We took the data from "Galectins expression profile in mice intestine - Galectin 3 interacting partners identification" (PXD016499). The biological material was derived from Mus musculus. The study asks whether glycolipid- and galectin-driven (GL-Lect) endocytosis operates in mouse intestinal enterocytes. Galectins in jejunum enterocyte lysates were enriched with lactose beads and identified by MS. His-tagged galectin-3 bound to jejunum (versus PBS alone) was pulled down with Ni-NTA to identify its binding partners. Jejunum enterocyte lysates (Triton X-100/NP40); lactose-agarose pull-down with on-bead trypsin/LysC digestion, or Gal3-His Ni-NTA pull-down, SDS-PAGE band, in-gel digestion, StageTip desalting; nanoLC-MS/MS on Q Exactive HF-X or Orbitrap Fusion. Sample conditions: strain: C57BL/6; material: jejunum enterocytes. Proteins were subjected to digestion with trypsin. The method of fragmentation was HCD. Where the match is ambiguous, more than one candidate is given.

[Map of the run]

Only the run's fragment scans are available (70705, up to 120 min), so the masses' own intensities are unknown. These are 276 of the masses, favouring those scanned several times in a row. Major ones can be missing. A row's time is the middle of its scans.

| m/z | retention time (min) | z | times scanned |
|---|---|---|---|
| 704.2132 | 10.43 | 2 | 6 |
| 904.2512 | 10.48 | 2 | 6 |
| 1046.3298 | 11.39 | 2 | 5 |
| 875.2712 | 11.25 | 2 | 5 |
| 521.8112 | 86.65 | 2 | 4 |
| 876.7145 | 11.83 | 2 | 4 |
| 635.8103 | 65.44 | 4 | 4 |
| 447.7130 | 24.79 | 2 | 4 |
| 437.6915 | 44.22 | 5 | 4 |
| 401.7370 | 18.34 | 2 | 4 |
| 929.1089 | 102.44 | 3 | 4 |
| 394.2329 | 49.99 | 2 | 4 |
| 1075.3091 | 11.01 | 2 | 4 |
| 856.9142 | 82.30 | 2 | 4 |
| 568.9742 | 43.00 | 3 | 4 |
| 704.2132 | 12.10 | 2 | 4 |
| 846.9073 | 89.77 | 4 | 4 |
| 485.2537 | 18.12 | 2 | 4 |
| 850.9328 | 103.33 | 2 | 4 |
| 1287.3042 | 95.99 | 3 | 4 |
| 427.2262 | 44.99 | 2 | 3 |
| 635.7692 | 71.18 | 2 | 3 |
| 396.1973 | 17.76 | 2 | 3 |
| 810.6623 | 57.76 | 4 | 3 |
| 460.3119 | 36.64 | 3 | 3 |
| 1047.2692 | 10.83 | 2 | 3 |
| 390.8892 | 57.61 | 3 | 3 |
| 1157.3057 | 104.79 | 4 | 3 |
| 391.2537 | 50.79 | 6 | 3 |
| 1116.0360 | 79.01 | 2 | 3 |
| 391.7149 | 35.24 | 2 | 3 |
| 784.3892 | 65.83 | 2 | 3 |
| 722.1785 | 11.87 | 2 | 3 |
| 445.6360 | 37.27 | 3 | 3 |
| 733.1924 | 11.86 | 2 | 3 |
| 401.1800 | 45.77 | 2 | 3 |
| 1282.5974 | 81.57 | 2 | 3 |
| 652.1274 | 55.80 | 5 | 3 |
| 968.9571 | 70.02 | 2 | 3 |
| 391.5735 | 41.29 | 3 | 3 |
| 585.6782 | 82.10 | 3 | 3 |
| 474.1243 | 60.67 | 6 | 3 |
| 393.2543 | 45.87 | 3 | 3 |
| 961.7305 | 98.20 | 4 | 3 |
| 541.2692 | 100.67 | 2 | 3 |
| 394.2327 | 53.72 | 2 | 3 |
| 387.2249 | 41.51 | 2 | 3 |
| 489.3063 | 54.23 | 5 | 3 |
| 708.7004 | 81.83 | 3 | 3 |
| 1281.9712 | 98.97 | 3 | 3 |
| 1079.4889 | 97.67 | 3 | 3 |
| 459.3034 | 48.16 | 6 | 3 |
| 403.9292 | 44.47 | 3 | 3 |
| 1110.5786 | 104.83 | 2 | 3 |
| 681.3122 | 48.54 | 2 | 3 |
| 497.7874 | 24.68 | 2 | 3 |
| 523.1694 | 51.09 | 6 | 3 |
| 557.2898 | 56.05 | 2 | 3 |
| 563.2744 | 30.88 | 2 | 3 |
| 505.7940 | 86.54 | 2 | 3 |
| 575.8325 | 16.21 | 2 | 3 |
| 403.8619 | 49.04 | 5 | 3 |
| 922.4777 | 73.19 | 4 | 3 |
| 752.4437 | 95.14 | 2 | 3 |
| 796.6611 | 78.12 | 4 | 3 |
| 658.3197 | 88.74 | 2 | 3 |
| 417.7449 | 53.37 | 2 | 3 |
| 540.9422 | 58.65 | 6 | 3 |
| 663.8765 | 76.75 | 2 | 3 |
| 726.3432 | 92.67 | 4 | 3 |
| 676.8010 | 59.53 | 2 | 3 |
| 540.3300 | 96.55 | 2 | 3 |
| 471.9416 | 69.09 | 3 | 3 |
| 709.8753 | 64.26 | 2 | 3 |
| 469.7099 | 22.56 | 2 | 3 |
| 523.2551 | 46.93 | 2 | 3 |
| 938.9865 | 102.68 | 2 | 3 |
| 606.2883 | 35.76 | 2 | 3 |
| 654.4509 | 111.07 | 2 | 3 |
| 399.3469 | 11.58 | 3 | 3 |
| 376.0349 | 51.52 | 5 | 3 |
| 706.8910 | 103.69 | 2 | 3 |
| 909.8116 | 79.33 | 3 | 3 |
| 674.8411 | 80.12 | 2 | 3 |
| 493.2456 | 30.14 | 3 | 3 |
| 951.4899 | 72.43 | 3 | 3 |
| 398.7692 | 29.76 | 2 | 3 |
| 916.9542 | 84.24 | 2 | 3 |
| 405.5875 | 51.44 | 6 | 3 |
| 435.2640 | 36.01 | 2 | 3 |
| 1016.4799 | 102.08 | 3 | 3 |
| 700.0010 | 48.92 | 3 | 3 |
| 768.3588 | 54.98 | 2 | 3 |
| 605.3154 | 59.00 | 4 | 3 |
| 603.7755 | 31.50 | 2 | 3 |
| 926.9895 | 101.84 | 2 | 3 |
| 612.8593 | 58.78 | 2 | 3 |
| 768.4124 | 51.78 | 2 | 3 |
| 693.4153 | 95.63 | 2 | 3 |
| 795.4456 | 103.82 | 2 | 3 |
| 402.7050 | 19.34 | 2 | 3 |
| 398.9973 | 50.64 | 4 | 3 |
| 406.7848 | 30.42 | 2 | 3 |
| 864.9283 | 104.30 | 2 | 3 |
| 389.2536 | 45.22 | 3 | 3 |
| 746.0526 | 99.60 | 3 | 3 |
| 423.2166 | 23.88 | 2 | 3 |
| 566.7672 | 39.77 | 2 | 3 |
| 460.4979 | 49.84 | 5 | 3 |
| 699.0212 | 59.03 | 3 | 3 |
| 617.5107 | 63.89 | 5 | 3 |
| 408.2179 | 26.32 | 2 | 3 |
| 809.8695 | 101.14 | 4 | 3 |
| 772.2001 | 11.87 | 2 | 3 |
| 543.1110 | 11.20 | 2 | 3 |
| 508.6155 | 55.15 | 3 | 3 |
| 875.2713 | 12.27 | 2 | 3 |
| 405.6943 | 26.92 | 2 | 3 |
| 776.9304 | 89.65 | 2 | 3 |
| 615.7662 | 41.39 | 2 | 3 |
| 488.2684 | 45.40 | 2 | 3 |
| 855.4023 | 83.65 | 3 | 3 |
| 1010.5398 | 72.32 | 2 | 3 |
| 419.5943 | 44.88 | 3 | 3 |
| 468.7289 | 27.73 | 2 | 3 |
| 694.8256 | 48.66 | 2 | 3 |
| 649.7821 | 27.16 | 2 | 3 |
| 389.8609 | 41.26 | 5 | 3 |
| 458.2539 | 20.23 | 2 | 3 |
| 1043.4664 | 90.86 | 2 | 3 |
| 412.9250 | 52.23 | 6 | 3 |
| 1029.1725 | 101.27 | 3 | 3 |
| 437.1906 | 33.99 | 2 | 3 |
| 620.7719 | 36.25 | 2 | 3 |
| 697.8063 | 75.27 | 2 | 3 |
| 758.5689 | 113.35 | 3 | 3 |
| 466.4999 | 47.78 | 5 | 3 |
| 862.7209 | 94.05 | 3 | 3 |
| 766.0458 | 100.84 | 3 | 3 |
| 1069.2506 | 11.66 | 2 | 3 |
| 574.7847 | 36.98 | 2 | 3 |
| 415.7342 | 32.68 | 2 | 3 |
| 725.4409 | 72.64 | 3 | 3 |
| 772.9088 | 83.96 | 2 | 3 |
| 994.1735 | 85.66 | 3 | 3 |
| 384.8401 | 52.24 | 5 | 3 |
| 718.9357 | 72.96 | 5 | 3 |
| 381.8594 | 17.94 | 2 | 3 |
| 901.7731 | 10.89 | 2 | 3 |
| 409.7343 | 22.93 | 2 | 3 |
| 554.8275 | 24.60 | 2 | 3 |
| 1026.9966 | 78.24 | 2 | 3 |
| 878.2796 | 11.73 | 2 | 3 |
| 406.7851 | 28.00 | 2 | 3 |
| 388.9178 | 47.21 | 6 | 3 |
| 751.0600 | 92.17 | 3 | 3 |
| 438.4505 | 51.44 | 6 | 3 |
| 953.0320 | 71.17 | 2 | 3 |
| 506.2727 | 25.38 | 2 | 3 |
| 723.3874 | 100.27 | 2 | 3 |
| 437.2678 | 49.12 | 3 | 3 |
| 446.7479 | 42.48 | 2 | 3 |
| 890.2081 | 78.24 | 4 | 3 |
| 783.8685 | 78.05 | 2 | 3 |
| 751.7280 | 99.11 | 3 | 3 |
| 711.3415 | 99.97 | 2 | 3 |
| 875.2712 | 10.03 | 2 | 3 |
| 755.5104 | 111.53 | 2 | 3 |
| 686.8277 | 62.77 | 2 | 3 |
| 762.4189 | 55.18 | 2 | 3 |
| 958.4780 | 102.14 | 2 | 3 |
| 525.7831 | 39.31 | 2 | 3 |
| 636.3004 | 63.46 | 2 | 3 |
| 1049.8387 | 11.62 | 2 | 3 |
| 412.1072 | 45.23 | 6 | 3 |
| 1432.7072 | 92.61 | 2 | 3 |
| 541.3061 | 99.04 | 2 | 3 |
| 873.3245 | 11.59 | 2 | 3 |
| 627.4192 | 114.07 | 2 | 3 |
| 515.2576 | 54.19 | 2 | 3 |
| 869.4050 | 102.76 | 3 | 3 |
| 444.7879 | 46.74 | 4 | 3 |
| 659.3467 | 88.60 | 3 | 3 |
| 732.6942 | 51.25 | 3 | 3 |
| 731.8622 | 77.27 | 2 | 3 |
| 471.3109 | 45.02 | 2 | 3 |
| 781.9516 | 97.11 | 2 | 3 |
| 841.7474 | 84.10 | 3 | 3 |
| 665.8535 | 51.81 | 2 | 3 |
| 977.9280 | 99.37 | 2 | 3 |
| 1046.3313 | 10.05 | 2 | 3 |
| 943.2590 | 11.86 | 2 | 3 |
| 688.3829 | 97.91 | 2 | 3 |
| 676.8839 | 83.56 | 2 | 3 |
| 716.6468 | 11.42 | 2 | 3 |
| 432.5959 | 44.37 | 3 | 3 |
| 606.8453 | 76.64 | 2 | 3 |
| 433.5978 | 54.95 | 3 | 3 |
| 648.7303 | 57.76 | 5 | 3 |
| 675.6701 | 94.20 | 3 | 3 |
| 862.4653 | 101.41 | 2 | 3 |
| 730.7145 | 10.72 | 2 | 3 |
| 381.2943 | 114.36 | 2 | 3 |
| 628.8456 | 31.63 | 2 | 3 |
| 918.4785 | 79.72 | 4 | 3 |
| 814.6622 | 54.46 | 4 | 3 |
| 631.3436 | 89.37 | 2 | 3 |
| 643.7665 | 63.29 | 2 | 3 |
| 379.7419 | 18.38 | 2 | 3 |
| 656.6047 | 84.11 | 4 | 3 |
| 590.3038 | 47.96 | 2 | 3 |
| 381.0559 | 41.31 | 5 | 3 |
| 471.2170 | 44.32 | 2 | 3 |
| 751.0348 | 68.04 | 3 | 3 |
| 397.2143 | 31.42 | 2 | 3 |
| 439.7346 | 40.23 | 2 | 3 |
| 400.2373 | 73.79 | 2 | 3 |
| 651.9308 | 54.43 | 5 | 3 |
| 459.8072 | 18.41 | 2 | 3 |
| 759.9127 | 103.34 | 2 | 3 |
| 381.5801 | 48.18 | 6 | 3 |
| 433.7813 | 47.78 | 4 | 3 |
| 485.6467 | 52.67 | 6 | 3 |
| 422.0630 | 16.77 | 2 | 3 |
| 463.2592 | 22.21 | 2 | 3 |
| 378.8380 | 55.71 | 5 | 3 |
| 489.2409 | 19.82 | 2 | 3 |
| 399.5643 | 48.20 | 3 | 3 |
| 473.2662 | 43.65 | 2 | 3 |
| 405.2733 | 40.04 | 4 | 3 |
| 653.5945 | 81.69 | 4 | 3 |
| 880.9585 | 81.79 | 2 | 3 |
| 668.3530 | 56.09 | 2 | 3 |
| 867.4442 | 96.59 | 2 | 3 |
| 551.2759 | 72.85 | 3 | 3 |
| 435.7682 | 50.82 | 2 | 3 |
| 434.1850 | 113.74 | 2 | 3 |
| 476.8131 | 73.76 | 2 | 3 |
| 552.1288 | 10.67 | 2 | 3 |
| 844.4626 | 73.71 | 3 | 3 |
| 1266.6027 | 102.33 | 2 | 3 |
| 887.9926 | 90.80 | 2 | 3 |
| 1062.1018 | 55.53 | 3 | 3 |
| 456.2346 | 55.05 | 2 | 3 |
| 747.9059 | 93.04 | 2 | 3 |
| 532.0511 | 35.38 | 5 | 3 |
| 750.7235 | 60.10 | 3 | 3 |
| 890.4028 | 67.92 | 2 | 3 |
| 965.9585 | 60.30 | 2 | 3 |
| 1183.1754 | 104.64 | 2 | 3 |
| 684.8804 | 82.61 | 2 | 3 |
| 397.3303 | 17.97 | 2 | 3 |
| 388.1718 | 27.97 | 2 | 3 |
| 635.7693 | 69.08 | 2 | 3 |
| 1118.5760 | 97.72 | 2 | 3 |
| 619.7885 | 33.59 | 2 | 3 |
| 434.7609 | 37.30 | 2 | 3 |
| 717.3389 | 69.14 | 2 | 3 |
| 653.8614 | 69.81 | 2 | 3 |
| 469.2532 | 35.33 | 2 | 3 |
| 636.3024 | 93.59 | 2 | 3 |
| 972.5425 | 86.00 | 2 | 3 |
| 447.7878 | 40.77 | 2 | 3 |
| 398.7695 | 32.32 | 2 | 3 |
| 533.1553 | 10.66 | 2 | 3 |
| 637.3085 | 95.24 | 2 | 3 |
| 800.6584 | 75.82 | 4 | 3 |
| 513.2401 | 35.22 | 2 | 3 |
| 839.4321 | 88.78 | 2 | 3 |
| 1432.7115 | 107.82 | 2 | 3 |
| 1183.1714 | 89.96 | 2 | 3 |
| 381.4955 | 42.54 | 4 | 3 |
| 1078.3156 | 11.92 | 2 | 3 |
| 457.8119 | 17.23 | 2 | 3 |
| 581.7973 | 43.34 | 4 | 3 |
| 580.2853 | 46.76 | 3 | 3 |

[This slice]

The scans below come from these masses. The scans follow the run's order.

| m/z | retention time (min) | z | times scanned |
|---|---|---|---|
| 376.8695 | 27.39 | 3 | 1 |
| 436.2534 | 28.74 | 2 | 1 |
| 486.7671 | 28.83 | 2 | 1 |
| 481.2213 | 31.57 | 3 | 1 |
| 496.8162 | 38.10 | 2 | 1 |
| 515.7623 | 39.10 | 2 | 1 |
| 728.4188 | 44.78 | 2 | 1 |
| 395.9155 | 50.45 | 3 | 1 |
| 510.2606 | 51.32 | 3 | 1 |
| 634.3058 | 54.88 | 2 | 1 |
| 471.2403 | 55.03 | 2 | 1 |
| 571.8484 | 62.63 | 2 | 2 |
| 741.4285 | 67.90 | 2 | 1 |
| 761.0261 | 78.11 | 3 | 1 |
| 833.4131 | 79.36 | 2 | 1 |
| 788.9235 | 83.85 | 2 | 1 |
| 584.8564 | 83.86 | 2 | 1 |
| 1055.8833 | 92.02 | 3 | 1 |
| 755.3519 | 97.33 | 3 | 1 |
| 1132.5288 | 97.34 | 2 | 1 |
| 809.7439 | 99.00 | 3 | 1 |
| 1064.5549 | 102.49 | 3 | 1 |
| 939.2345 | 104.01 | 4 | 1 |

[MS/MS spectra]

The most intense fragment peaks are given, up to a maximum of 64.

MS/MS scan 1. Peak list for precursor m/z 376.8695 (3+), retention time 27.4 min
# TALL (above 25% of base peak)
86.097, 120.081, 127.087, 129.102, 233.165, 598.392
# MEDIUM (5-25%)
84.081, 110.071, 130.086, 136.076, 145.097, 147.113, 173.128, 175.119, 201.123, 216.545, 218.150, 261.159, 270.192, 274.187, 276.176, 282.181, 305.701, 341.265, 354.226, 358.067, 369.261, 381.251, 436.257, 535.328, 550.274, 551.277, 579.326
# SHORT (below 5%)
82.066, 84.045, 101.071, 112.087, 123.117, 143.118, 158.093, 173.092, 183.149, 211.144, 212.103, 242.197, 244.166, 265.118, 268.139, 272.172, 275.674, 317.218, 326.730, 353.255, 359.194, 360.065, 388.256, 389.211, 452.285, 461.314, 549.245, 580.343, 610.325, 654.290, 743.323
Peak identities: 175.119 -> y1, 274.187 -> y2, 389.211 -> y3, 549.245 -> y4, 270.192 -> b2, 369.261 -> b3, 158.093 -> y1-NH3, 127.087 -> b2-NH3(2+), 242.197 -> a2, 341.265 -> a3, 86.097 -> imm(L/I), 112.087 -> imm(R-NH3)
Candidate peptides: {"RLVPNC[Carbamidomethyl]DVR": "confident, 99%"}

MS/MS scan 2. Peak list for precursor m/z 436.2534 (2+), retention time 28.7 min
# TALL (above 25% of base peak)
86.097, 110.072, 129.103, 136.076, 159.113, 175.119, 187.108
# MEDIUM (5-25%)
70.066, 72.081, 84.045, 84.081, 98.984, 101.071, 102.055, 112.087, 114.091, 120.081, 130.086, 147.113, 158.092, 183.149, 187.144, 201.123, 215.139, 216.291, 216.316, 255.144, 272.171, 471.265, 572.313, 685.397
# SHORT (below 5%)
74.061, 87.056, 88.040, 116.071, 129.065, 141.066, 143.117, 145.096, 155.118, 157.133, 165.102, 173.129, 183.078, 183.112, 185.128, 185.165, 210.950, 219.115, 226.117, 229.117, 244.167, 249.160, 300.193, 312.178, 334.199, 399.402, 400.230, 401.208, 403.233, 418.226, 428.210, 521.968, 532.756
Peak identities: 175.119 -> y1, 272.171 -> y2, 400.230 -> y3, 471.265 -> y4, 572.313 -> y5, 685.397 -> y6, 187.108 -> b2, 300.193 -> b3, 158.092 -> y1-NH3, 255.144 -> y2-NH3, 334.199 -> y6-H2O(2+), 159.113 -> a2, 187.144 -> internal LT-CO, 215.139 -> internal LT, 226.117 -> internal QP, 70.066 -> imm(P), 72.081 -> imm(V), 74.061 -> imm(T), 84.045 -> imm(Q-NH3), 86.097 -> imm(L/I), 101.071 -> imm(Q), 112.087 -> imm(R-NH3)
Candidate peptides: {"SVLTAQPR": "confident, 99%"}

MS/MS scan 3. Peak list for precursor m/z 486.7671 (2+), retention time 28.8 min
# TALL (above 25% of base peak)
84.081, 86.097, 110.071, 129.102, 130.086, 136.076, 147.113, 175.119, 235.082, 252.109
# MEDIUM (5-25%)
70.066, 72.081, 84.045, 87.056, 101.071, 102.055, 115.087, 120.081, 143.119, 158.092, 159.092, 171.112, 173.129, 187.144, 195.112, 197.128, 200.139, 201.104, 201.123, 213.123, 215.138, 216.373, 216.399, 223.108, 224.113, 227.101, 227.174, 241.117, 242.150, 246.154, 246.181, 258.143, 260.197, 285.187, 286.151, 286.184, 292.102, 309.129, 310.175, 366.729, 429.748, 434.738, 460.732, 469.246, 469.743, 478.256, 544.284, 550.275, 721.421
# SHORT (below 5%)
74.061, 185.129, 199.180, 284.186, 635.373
Peak identities: 147.113 -> y1, 310.175 -> y2, 721.421 -> y7, 429.748 -> y8(2+), 252.109 -> b2, 309.129 -> b3, 550.275 -> b6, 129.102 -> y1-H2O, 130.086 -> y1-NH3, 235.082 -> b2-NH3, 292.102 -> b3-NH3, 87.056 -> a1, 224.113 -> a2, 478.256 -> prec-NH3(2+), 143.119 -> internal GI-CO, 171.112 -> internal GI, 185.129 -> internal IA, 242.150 -> internal GIA, 84.081 -> imm(K-NH3), 86.097 -> imm(L/I), 110.071 -> imm(H), 136.076 -> imm(Y)
Candidate peptides: {"NHGIAGLYK": "confident, 99%"}

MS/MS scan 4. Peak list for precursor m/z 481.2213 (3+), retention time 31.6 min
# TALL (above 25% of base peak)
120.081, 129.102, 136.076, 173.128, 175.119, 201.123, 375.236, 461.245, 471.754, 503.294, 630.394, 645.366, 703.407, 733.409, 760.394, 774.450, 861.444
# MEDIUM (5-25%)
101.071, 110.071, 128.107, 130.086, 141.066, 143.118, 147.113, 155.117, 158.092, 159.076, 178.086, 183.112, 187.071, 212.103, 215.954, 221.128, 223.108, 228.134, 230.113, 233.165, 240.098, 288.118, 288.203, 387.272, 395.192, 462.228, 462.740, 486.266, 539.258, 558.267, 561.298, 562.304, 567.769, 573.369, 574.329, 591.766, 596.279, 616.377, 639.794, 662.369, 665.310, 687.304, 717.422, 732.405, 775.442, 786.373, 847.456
Peak identities: 175.119 -> y1, 558.267 -> y4, 687.304 -> y5, 786.373 -> y6, 539.258 -> y9(2+), 567.769 -> y10(2+), 596.279 -> y11(2+), 639.794 -> y12(2+), 158.092 -> y1-NH3, 223.108 -> a2, 212.103 -> internal GGP, 110.071 -> imm(H), 136.076 -> imm(Y)
Candidate peptides: {"YSGGPGHVEGYYR": "confident, 99%"}
Likely also present: VTDALNATR (2+, m/z 480.76): 201.123 -> b2, 461.245 -> y4, 574.329 -> y5, 645.366 -> y6, 760.394 -> y7, 861.444 -> y8

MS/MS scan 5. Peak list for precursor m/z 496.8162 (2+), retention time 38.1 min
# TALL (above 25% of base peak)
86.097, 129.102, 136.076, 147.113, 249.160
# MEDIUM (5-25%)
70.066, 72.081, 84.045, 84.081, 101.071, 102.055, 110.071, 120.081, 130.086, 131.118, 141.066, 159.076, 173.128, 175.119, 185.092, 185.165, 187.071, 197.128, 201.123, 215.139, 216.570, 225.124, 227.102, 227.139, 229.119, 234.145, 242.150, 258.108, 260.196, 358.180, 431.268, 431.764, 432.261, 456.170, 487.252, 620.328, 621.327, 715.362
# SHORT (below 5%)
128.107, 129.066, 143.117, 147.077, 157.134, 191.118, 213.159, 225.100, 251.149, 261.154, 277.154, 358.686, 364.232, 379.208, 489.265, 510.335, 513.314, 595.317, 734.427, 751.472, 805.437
Peak identities: 147.113 -> y1, 260.196 -> y2, 510.335 -> y4, 242.150 -> b2, 129.102 -> y1-H2O, 130.086 -> y1-NH3, 431.764 -> y7-NH3(2+), 225.124 -> b2-NH3, 364.232 -> internal LHI, 379.208 -> internal QLH, 84.045 -> imm(Q-NH3), 84.081 -> imm(K-NH3), 86.097 -> imm(L/I), 101.071 -> imm(Q), 110.071 -> imm(H)
Candidate peptides: {"IQQLHILK": "confident, 98%"}

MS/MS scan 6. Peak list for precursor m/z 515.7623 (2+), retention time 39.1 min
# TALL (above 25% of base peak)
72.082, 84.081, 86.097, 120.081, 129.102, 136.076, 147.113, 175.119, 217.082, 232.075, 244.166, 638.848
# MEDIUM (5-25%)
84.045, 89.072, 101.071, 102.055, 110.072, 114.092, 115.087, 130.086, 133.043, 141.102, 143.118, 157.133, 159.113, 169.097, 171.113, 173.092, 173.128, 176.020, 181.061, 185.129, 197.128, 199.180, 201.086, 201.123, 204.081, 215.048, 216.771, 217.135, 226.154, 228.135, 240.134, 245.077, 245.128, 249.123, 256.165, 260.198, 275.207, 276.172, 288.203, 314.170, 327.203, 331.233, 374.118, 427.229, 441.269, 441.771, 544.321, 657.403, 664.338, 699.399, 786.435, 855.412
Peak identities: 175.119 -> y1, 288.203 -> y2, 544.321 -> y4, 657.403 -> y5, 245.077 -> b2, 374.118 -> b3, 217.082 -> a2, 84.045 -> imm(E-H2O), 86.097 -> imm(L/I), 101.071 -> imm(Q), 102.055 -> imm(E)
Candidate peptides: {"DEEIQQLR": "confident, 98%"}

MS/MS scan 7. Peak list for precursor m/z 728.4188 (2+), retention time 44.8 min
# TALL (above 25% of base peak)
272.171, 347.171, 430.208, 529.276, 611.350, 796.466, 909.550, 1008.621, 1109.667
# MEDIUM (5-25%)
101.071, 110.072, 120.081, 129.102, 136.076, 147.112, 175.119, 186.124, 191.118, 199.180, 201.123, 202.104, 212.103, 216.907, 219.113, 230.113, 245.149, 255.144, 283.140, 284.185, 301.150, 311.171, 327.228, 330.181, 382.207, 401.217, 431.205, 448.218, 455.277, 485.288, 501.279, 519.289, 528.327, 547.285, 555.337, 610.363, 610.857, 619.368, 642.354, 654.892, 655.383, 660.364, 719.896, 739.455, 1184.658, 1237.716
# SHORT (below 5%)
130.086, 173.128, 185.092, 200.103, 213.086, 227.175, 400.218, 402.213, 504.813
Peak identities: 175.119 -> y1, 272.171 -> y2, 401.217 -> y3, 611.350 -> y5, 796.466 -> y7, 909.550 -> y8, 455.277 -> y8(2+), 1008.621 -> y9, 504.813 -> y9(2+), 1109.667 -> y10, 555.337 -> y10(2+), 1237.716 -> y11, 619.368 -> y11(2+), 219.113 -> b2, 347.171 -> b3, 448.218 -> b4, 547.285 -> b5, 660.364 -> b6, 1184.658 -> b11, 255.144 -> y2-NH3, 610.363 -> y11-H2O(2+), 610.857 -> y11-NH3(2+), 430.208 -> b4-H2O, 529.276 -> b5-H2O, 642.354 -> b6-H2O, 191.118 -> a2, 519.289 -> a5, 173.128 -> internal TV-CO, 186.124 -> internal GK, 200.103 -> internal AQ, 201.123 -> internal TV, 212.103 -> internal QT-H2O, 230.113 -> internal QT, 283.140 -> internal AQT-H2O, 301.150 -> internal AQT, 400.218 -> internal AQTV, 101.071 -> imm(Q), 120.081 -> imm(F)
Candidate peptides: {"FAQTVIGKPIEPR": "confident, 99%"}

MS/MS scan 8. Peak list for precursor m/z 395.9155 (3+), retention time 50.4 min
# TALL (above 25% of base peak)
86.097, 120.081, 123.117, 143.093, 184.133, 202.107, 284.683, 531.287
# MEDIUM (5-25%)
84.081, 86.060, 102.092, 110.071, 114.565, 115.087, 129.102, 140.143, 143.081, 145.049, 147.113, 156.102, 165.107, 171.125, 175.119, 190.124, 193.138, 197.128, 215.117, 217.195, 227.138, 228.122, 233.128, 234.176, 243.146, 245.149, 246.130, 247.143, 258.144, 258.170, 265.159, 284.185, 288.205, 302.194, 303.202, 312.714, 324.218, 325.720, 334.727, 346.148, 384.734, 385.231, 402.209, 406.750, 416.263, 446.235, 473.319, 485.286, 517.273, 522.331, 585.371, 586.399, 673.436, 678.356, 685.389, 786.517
Peak identities: 147.113 -> y1, 473.319 -> y4, 586.399 -> y5, 673.436 -> y6, 786.517 -> y7, 522.331 -> y10(2+), 143.081 -> b2, 129.102 -> y1-H2O, 115.087 -> a2, 84.081 -> imm(K-NH3), 86.097 -> imm(L/I)
Candidate peptides: {"AASGLLSIGLRK": "probable, 90%"}

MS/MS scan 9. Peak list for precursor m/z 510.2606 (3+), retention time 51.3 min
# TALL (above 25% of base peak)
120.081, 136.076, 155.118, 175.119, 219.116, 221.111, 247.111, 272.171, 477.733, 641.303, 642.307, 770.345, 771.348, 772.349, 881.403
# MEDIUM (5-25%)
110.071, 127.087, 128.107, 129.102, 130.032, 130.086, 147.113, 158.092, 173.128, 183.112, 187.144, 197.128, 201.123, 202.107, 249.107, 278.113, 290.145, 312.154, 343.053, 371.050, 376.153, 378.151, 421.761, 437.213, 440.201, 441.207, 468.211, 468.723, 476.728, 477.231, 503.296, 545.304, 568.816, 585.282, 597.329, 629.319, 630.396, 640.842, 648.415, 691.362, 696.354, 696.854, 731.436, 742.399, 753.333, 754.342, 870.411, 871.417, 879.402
Peak identities: 175.119 -> y1, 421.761 -> y7(2+), 503.296 -> y8(2+), 568.816 -> y9(2+), 597.329 -> y10(2+), 640.842 -> y11(2+), 691.362 -> y12(2+), 158.092 -> y1-NH3, 136.076 -> imm(Y)
Candidate peptides: {"M[Oxidation]TSGMYLGEIVRR": "probable, 90%"}
Likely also present: M[Oxidation]VEGFFDR (2+, m/z 508.73): 247.111 -> b2, 290.145 -> y2, 376.153 -> b3, 437.213 -> y3, 641.303 -> y5, 770.345 -> y6

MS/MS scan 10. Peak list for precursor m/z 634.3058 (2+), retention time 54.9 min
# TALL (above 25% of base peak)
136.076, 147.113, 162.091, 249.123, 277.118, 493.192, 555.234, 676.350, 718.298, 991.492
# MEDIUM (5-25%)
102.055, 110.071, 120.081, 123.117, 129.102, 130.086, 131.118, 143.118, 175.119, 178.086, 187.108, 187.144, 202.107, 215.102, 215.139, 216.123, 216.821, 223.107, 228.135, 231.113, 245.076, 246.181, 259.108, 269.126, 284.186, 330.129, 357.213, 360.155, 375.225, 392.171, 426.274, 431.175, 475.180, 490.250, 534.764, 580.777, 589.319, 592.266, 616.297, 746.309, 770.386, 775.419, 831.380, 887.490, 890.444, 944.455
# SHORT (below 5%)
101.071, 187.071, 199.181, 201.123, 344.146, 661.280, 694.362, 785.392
Peak identities: 147.113 -> y1, 246.181 -> y2, 375.225 -> y3, 490.250 -> y4, 589.319 -> y5, 676.350 -> y6, 775.419 -> y7, 890.444 -> y8, 991.492 -> y9, 277.118 -> b2, 493.192 -> b4, 592.266 -> b5, 129.102 -> y1-H2O, 130.086 -> y1-NH3, 357.213 -> y3-H2O, 259.108 -> b2-H2O, 360.155 -> b3-H2O, 475.180 -> b4-H2O, 661.280 -> b6-H2O, 162.091 -> a1, 249.123 -> a2, 187.108 -> internal VS, 215.102 -> internal DV, 245.076 -> internal DE, 344.146 -> internal VDE, 431.175 -> internal SVDE, 102.055 -> imm(E), 136.076 -> imm(Y)
Candidate peptides: {"[Delta:H(2)C(2)]-YSTDVSVDEVK": "probable, 85%"}

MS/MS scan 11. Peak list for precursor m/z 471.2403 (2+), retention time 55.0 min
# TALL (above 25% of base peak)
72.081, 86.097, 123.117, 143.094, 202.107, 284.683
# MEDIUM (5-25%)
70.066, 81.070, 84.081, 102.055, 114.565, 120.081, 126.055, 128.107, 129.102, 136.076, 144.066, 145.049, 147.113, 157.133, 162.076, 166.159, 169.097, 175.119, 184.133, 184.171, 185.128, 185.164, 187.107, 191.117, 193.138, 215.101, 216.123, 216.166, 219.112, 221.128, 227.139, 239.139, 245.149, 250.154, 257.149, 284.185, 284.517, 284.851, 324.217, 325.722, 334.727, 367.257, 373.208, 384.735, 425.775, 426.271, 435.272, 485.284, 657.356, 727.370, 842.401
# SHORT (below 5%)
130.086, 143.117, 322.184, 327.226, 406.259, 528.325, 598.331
Peak identities: 175.119 -> y1, 322.184 -> y2, 435.272 -> y3, 598.331 -> y4, 727.370 -> y5, 842.401 -> y6, 215.101 -> b2, 187.107 -> a2, 72.081 -> imm(V), 86.097 -> imm(L/I), 102.055 -> imm(E), 120.081 -> imm(F), 136.076 -> imm(Y)
Candidate peptides: {"VDEYLFR": "confident, 99%"}

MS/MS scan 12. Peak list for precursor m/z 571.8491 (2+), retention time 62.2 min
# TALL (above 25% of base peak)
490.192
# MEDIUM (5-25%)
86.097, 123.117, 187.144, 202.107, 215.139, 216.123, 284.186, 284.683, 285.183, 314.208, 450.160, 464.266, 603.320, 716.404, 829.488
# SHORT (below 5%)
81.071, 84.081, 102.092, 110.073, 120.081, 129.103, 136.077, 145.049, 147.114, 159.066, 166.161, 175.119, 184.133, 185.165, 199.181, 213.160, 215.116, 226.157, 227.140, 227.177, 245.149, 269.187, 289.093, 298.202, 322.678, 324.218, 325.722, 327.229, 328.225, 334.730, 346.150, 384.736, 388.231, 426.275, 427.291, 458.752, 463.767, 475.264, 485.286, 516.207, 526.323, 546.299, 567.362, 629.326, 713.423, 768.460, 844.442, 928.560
Peak identities: 175.119 -> y1, 388.231 -> y4, 475.264 -> y5, 546.299 -> y6, 603.320 -> y7, 716.404 -> y8, 829.488 -> y9, 928.560 -> y10, 215.139 -> b2, 314.208 -> b3, 427.291 -> b4, 215.116 -> y2-NH3, 187.144 -> a2, 86.097 -> imm(L/I)
Candidate peptides: {"TLVLIGASGVGR": "confident, 99%"}

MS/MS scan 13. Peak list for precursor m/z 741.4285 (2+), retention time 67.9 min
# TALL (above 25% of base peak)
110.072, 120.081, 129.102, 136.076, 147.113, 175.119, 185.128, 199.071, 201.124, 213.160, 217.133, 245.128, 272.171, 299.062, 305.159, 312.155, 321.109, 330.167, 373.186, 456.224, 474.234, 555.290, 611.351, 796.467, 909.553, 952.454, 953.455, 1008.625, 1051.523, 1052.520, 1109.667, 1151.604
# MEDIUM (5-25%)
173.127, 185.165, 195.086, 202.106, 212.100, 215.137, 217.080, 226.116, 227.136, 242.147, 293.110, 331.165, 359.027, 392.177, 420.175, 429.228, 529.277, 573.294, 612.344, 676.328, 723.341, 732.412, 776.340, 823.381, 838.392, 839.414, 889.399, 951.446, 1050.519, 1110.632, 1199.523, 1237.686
Compared with scan 7, the neutral mass is about 26.02 Da heavier. Recurring here: scan 7's y1, y2, y5, y7, y8, y9 and y10. Shifted by that mass: that scan's b2 to 245.128, b3 to 373.186, b4 to 474.234.
Peak identities: 175.119 -> y1, 272.171 -> y2, 611.351 -> y5, 796.467 -> y7, 909.553 -> y8, 1008.625 -> y9, 1109.667 -> y10, 245.128 -> b2, 373.186 -> b3, 474.234 -> b4, 456.224 -> b4-H2O, 555.290 -> b5-H2O, 217.133 -> a2, 173.127 -> internal TV-CO, 185.165 -> internal VI-CO, 201.124 -> internal TV, 213.160 -> internal VI, 120.081 -> imm(F)
Candidate peptides: {"[Delta:H(2)C(2)]-FAQTVIGKPIEPR": "probable, 85%"}

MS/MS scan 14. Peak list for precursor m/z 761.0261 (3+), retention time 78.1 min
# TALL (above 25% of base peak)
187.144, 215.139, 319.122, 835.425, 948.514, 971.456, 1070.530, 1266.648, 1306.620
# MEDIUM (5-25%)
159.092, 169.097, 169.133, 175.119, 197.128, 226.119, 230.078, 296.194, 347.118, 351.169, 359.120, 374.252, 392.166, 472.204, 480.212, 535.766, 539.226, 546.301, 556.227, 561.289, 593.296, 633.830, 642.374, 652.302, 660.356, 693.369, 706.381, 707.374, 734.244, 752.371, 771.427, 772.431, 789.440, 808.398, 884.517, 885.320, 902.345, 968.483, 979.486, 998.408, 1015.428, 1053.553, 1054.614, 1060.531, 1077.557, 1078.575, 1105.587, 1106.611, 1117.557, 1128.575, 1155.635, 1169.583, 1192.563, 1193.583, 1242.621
Peak identities: 374.252 -> y3, 546.301 -> y5, 693.369 -> y6, 808.398 -> y7, 971.456 -> y8, 1070.530 -> y9, 535.766 -> y9(2+), 1169.583 -> y10, 1266.648 -> y11, 633.830 -> y11(2+), 347.118 -> b2, 734.244 -> b6, 902.345 -> b8, 1015.428 -> b9, 885.320 -> b8-NH3, 998.408 -> b9-NH3, 319.122 -> a2, 226.119 -> internal GPA, 159.092 -> imm(W)
Candidate peptides: {"C[Carbamidomethyl]WTDNGPALPVVYDFGDARK": "confident, 99%"}
Likely also present: TLNDELEIIEGM[Oxidation]K (2+, m/z 760.88): 215.139 -> b2, 351.169 -> y3, 480.212 -> y4, 593.296 -> y5, 706.381 -> y6, 835.425 -> y7, 948.514 -> y8, 1077.557 -> y9, 1306.620 -> y11

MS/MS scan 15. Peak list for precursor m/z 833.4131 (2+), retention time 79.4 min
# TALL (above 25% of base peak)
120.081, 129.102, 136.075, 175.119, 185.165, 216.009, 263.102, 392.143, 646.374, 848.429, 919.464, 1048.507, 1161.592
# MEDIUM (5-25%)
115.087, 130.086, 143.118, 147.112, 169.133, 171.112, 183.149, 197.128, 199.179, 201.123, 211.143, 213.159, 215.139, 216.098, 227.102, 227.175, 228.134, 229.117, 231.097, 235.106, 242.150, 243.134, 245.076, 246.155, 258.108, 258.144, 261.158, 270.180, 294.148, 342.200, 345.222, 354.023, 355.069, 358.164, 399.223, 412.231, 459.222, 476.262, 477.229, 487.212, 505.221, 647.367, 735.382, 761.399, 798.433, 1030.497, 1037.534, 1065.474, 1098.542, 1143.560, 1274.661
Peak identities: 175.119 -> y1, 246.155 -> y2, 345.222 -> y3, 476.262 -> y4, 646.374 -> y6, 761.399 -> y7, 848.429 -> y8, 919.464 -> y9, 1048.507 -> y10, 1161.592 -> y11, 1274.661 -> y12, 263.102 -> b2, 392.143 -> b3, 505.221 -> b4, 1030.497 -> y10-H2O, 487.212 -> b4-H2O, 235.106 -> a2, 143.118 -> internal GI-CO, 171.112 -> internal GI, 199.179 -> internal IL-CO, 215.139 -> internal EI-CO, 227.175 -> internal IL, 243.134 -> internal EI, 245.076 -> internal DE, 120.081 -> imm(F)
Candidate peptides: {"FDEILEASDGIMVAR": "confident, 99%"}

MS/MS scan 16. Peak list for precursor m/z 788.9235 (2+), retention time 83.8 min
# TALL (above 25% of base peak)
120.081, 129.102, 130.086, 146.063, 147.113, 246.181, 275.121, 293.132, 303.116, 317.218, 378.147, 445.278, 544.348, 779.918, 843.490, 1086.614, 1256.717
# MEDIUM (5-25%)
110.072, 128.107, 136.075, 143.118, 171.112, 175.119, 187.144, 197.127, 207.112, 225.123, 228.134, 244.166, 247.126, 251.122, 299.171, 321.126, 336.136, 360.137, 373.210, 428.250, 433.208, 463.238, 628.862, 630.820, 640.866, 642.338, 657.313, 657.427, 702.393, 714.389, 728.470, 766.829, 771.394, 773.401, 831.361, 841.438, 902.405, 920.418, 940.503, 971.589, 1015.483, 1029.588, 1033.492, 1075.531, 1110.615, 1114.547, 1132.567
Peak identities: 147.113 -> y1, 246.181 -> y2, 317.218 -> y3, 445.278 -> y4, 544.348 -> y5, 657.427 -> y6, 728.470 -> y7, 843.490 -> y8, 971.589 -> y9, 1086.614 -> y10, 1256.717 -> y12, 628.862 -> y12(2+), 702.393 -> y13(2+), 321.126 -> b2, 378.147 -> b3, 920.418 -> b8, 1033.492 -> b9, 1132.567 -> b10, 630.820 -> b11(2+), 129.102 -> y1-H2O, 130.086 -> y1-NH3, 428.250 -> y4-NH3, 303.116 -> b2-H2O, 360.137 -> b3-H2O, 831.361 -> b7-H2O, 902.405 -> b8-H2O, 1015.483 -> b9-H2O, 1114.547 -> b10-H2O, 146.063 -> a1, 293.132 -> a2, 779.918 -> prec-H2O(2+), 143.118 -> internal GI-CO, 171.112 -> internal GI, 228.134 -> internal VQ, 299.171 -> internal VQA, 433.208 -> internal FGID, 120.081 -> imm(F)
Candidate peptides: {"[Acetyl]-MFGIDKDAIVQAVK": "likely, 80%"}

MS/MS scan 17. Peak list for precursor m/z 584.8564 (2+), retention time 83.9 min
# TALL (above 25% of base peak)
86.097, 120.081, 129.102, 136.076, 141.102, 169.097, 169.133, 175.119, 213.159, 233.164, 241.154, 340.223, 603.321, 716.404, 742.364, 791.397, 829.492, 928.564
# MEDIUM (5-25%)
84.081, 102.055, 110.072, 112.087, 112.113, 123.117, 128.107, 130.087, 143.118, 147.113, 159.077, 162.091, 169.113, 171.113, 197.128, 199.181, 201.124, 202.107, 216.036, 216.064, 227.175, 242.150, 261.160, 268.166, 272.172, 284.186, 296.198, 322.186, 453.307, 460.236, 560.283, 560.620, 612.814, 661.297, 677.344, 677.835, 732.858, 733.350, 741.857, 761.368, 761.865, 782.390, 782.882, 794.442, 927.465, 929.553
Peak identities: 175.119 -> y1, 603.321 -> y7, 716.404 -> y8, 829.492 -> y9, 928.564 -> y10, 241.154 -> b2, 340.223 -> b3, 453.307 -> b4, 213.159 -> a2, 242.150 -> internal IGA, 86.097 -> imm(L/I), 112.087 -> imm(R-NH3)
Candidate peptides: {"[Delta:H(2)C(2)]-TLVLIGASGVGR": "unlikely, 35%"}

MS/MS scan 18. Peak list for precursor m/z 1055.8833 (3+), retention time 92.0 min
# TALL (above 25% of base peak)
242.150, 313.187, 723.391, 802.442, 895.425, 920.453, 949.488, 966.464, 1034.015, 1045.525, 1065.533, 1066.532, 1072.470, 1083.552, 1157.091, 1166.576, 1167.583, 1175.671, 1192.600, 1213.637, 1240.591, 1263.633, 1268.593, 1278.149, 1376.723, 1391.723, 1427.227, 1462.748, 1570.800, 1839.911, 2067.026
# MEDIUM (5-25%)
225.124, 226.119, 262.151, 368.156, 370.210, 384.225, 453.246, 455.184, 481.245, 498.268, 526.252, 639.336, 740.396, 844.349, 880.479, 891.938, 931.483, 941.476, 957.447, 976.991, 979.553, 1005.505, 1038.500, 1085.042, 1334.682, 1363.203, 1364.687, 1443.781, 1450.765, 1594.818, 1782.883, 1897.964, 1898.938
Peak identities: 262.151 -> y2, 802.442 -> y8, 931.483 -> y9, 1045.525 -> y10, 1192.600 -> y11, 1263.633 -> y12, 1376.723 -> y13, 1570.800 -> y15, 1782.883 -> y17, 891.938 -> y17(2+), 1839.911 -> y18, 920.453 -> y18(2+), 976.991 -> y19(2+), 1005.505 -> y20(2+), 2067.026 -> y21, 1034.015 -> y21(2+), 1083.552 -> y22(2+), 1157.091 -> y23(2+), 1278.149 -> y25(2+), 1334.682 -> y26(2+), 1363.203 -> y27(2+), 1391.723 -> y28(2+), 1427.227 -> y29(2+), 1462.748 -> y30(2+), 242.150 -> b2, 313.187 -> b3, 384.225 -> b4, 498.268 -> b6, 740.396 -> b8, 225.124 -> b2-NH3, 481.245 -> b6-NH3
Candidate peptides: {"IQAAGGIELFVGGIGPDGHIAFNEPGSSLVSR": "confident, 99%"}

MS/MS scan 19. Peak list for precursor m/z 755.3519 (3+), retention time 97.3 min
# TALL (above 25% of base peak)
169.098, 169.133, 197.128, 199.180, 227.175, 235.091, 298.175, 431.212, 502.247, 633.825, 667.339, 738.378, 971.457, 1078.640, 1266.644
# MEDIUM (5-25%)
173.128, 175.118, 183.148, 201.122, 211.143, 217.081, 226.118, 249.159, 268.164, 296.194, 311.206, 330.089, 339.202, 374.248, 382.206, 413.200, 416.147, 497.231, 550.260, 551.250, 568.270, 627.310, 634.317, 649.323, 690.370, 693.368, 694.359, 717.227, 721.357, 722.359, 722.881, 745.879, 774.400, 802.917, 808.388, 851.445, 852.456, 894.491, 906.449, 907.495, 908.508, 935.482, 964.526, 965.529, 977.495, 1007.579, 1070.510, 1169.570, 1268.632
Relative to scan 14, the neutral mass is about 17.02 Da lighter. The peaks in common include that scan's y3, y6, y7, y8, y9, y11 and y11(2+). Moved by the same mass: scan 14's b6 to 717.227.
Peak identities: 374.248 -> y3, 693.368 -> y6, 808.388 -> y7, 971.457 -> y8, 1070.510 -> y9, 1266.644 -> y11, 633.825 -> y11(2+), 690.370 -> y12(2+), 774.400 -> y14(2+), 802.917 -> y15(2+), 851.445 -> y16(2+), 717.227 -> b6, 226.118 -> internal GPA, 296.194 -> internal PVV, 339.202 -> internal GPAL, 721.357 -> internal PVVYDF
Candidate peptides: {"C[Carbamidomethyl]WTDN[Ammonia-loss]GPALPVVYDFGDARK": "likely, 70%"}

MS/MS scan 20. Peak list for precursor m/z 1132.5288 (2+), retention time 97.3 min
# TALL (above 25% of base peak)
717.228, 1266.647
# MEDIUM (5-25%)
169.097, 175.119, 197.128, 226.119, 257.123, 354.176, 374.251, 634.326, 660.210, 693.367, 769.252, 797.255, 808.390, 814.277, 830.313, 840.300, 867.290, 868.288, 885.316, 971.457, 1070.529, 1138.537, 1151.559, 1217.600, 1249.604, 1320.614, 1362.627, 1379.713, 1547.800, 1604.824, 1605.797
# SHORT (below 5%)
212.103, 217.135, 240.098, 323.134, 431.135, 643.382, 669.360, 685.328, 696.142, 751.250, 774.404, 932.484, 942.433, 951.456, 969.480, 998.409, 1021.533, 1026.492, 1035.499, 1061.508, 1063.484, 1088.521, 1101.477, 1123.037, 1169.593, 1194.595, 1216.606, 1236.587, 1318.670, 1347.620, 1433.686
Against scan 14, this peptide measures about 17.01 Da lighter. Shared peaks include that scan's y3, y6, y7, y8, y9, y10 and y11. Shifted by that mass: that scan's b6 to 717.228, b8 to 885.316, b9 to 998.409.
Peak identities: 374.251 -> y3, 693.367 -> y6, 808.390 -> y7, 971.457 -> y8, 1070.529 -> y9, 1169.593 -> y10, 1266.647 -> y11, 1379.713 -> y12, 1547.800 -> y14, 774.404 -> y14(2+), 1604.824 -> y15, 431.135 -> b3, 660.210 -> b5, 717.228 -> b6, 814.277 -> b7, 885.316 -> b8, 998.409 -> b9, 1249.604 -> y11-NH3, 797.255 -> b7-NH3, 868.288 -> b8-NH3, 169.097 -> internal PA, 197.128 -> internal PV, 226.119 -> internal GPA
Candidate peptides: {"C[Pyro-carbamidomethyl]WTDNGPALPVVYDFGDARK": "likely, 70%"}

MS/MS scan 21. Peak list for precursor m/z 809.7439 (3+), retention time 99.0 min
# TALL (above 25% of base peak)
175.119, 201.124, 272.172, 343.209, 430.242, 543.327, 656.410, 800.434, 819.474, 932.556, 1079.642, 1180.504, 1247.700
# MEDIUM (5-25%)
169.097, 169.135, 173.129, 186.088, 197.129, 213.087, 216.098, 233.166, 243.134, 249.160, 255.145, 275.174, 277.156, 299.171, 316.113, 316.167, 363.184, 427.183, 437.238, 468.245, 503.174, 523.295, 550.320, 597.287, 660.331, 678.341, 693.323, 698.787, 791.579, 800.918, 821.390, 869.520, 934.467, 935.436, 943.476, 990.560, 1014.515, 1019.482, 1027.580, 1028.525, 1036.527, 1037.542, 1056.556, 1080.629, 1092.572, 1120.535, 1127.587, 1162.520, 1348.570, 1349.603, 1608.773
Peak identities: 175.119 -> y1, 272.172 -> y2, 343.209 -> y3, 430.242 -> y4, 543.327 -> y5, 656.410 -> y6, 819.474 -> y7, 932.556 -> y8, 201.124 -> b2, 678.341 -> b7, 1180.504 -> b12, 1608.773 -> b16, 255.145 -> y2-NH3, 660.331 -> b7-H2O, 173.129 -> a2, 169.097 -> internal PA, 213.087 -> internal DP, 216.098 -> internal SQ, 249.160 -> internal LY-CO, 277.156 -> internal LY, 316.167 -> internal PAF
Candidate peptides: {"SLASYGVSQDGDPAFLYLLSAPR": "confident, 99%"}

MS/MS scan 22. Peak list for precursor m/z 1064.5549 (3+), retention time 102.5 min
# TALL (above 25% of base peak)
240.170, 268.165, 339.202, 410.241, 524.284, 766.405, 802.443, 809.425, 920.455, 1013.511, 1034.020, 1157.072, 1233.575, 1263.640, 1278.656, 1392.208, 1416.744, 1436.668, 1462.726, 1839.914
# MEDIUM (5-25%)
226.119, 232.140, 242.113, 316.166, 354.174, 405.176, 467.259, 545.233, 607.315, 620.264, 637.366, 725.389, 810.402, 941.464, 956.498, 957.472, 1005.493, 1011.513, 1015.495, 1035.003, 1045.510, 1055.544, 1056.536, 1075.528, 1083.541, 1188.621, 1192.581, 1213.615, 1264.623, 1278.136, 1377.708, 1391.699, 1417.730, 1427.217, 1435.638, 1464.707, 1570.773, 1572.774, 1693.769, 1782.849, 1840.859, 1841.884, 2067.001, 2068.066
Against scan 18, the neutral mass is about 26.01 Da heavier. Recurring here: scan 18's y21, y21(2+), y22(2+), y23(2+), y25(2+), y28(2+), y29(2+) and y30(2+). Moved by the same mass: that scan's b2 to 268.165, b3 to 339.202, b4 to 410.241, b6 to 524.284, b8 to 766.405.
Peak identities: 802.443 -> y8, 1045.510 -> y10, 1192.581 -> y11, 1263.640 -> y12, 1570.773 -> y15, 1782.849 -> y17, 1839.914 -> y18, 920.455 -> y18(2+), 1005.493 -> y20(2+), 2067.001 -> y21, 1034.020 -> y21(2+), 1083.541 -> y22(2+), 1157.072 -> y23(2+), 1213.615 -> y24(2+), 1278.136 -> y25(2+), 1391.699 -> y28(2+), 1427.217 -> y29(2+), 1462.726 -> y30(2+), 268.165 -> b2, 339.202 -> b3, 410.241 -> b4, 467.259 -> b5, 524.284 -> b6, 637.366 -> b7, 766.405 -> b8, 316.166 -> y6-NH3(2+), 956.498 -> b20-NH3(2+), 240.170 -> a2, 242.113 -> internal PGS, 1392.208 -> y28(2+) iso1
Candidate peptides: {"[Delta:H(2)C(2)]-IQAAGGIELFVGGIGPDGHIAFNEPGSSLVSR": "probable, 90%"}

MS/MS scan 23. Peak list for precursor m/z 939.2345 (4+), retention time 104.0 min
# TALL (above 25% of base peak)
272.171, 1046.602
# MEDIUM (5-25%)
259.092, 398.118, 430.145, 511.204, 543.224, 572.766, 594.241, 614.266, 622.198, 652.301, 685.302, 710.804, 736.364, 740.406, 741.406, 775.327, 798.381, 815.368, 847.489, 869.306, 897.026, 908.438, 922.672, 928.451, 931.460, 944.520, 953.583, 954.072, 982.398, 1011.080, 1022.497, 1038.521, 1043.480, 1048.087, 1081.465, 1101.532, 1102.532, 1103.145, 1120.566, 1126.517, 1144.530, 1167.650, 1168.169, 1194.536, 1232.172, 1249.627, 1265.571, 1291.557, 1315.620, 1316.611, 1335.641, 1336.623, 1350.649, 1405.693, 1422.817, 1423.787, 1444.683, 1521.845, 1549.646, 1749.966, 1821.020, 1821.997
Peak identities: 272.171 -> y2, 944.520 -> y8, 847.489 -> y15(2+), 897.026 -> y16(2+), 1011.080 -> y18(2+), 1046.602 -> y19(2+), 1103.145 -> y20(2+), 1167.650 -> y21(2+), 1232.172 -> y22(2+), 652.301 -> b6, 815.368 -> b7, 928.451 -> b8, 1043.480 -> b9, 1144.530 -> b10, 572.766 -> b10(2+), 1291.557 -> b11, 710.804 -> b12(2+), 1549.646 -> b13, 775.327 -> b13(2+), 1405.693 -> b25(2+), 1126.517 -> b10-H2O, 259.092 -> internal EE
Candidate peptides: {"HTIQGDYIDTM[Oxidation]EEIADLVGVRPNILPLVFTDPR": "probable, 90%"}

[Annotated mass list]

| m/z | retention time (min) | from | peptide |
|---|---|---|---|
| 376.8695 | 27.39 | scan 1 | RLVPNC[Carbamidomethyl]DVR |
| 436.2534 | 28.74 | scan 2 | SVLTAQPR |
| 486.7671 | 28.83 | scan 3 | NHGIAGLYK |
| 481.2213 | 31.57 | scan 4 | YSGGPGHVEGYYR |
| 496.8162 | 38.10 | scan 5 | IQQLHILK |
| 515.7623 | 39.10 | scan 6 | DEEIQQLR |
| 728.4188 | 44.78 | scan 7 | FAQTVIGKPIEPR |
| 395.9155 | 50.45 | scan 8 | AASGLLSIGLRK |
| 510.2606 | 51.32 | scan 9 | M[Oxidation]TSGMYLGEIVRR |
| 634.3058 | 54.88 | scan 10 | [Delta:H(2)C(2)]-YSTDVSVDEVK |
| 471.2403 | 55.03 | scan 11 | VDEYLFR |
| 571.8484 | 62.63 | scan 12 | TLVLIGASGVGR |
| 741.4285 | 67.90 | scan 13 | [Delta:H(2)C(2)]-FAQTVIGKPIEPR |
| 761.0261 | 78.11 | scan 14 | C[Carbamidomethyl]WTDNGPALPVVYDFGDARK |
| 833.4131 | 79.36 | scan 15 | FDEILEASDGIMVAR |
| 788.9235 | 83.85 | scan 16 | [Acetyl]-MFGIDKDAIVQAVK (uncertain) |
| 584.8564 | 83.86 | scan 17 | [Delta:H(2)C(2)]-TLVLIGASGVGR (only a guess) |
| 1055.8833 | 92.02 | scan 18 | IQAAGGIELFVGGIGPDGHIAFNEPGSSLVSR |
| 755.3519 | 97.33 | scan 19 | C[Carbamidomethyl]WTDN[Ammonia-loss]GPALPVVYDFGDARK (uncertain) |
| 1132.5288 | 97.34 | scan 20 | C[Pyro-carbamidomethyl]WTDNGPALPVVYDFGDARK (uncertain) |
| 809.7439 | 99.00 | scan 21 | SLASYGVSQDGDPAFLYLLSAPR |
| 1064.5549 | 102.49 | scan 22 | [Delta:H(2)C(2)]-IQAAGGIELFVGGIGPDGHIAFNEPGSSLVSR |
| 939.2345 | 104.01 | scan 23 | HTIQGDYIDTM[Oxidation]EEIADLVGVRPNILPLVFTDPR |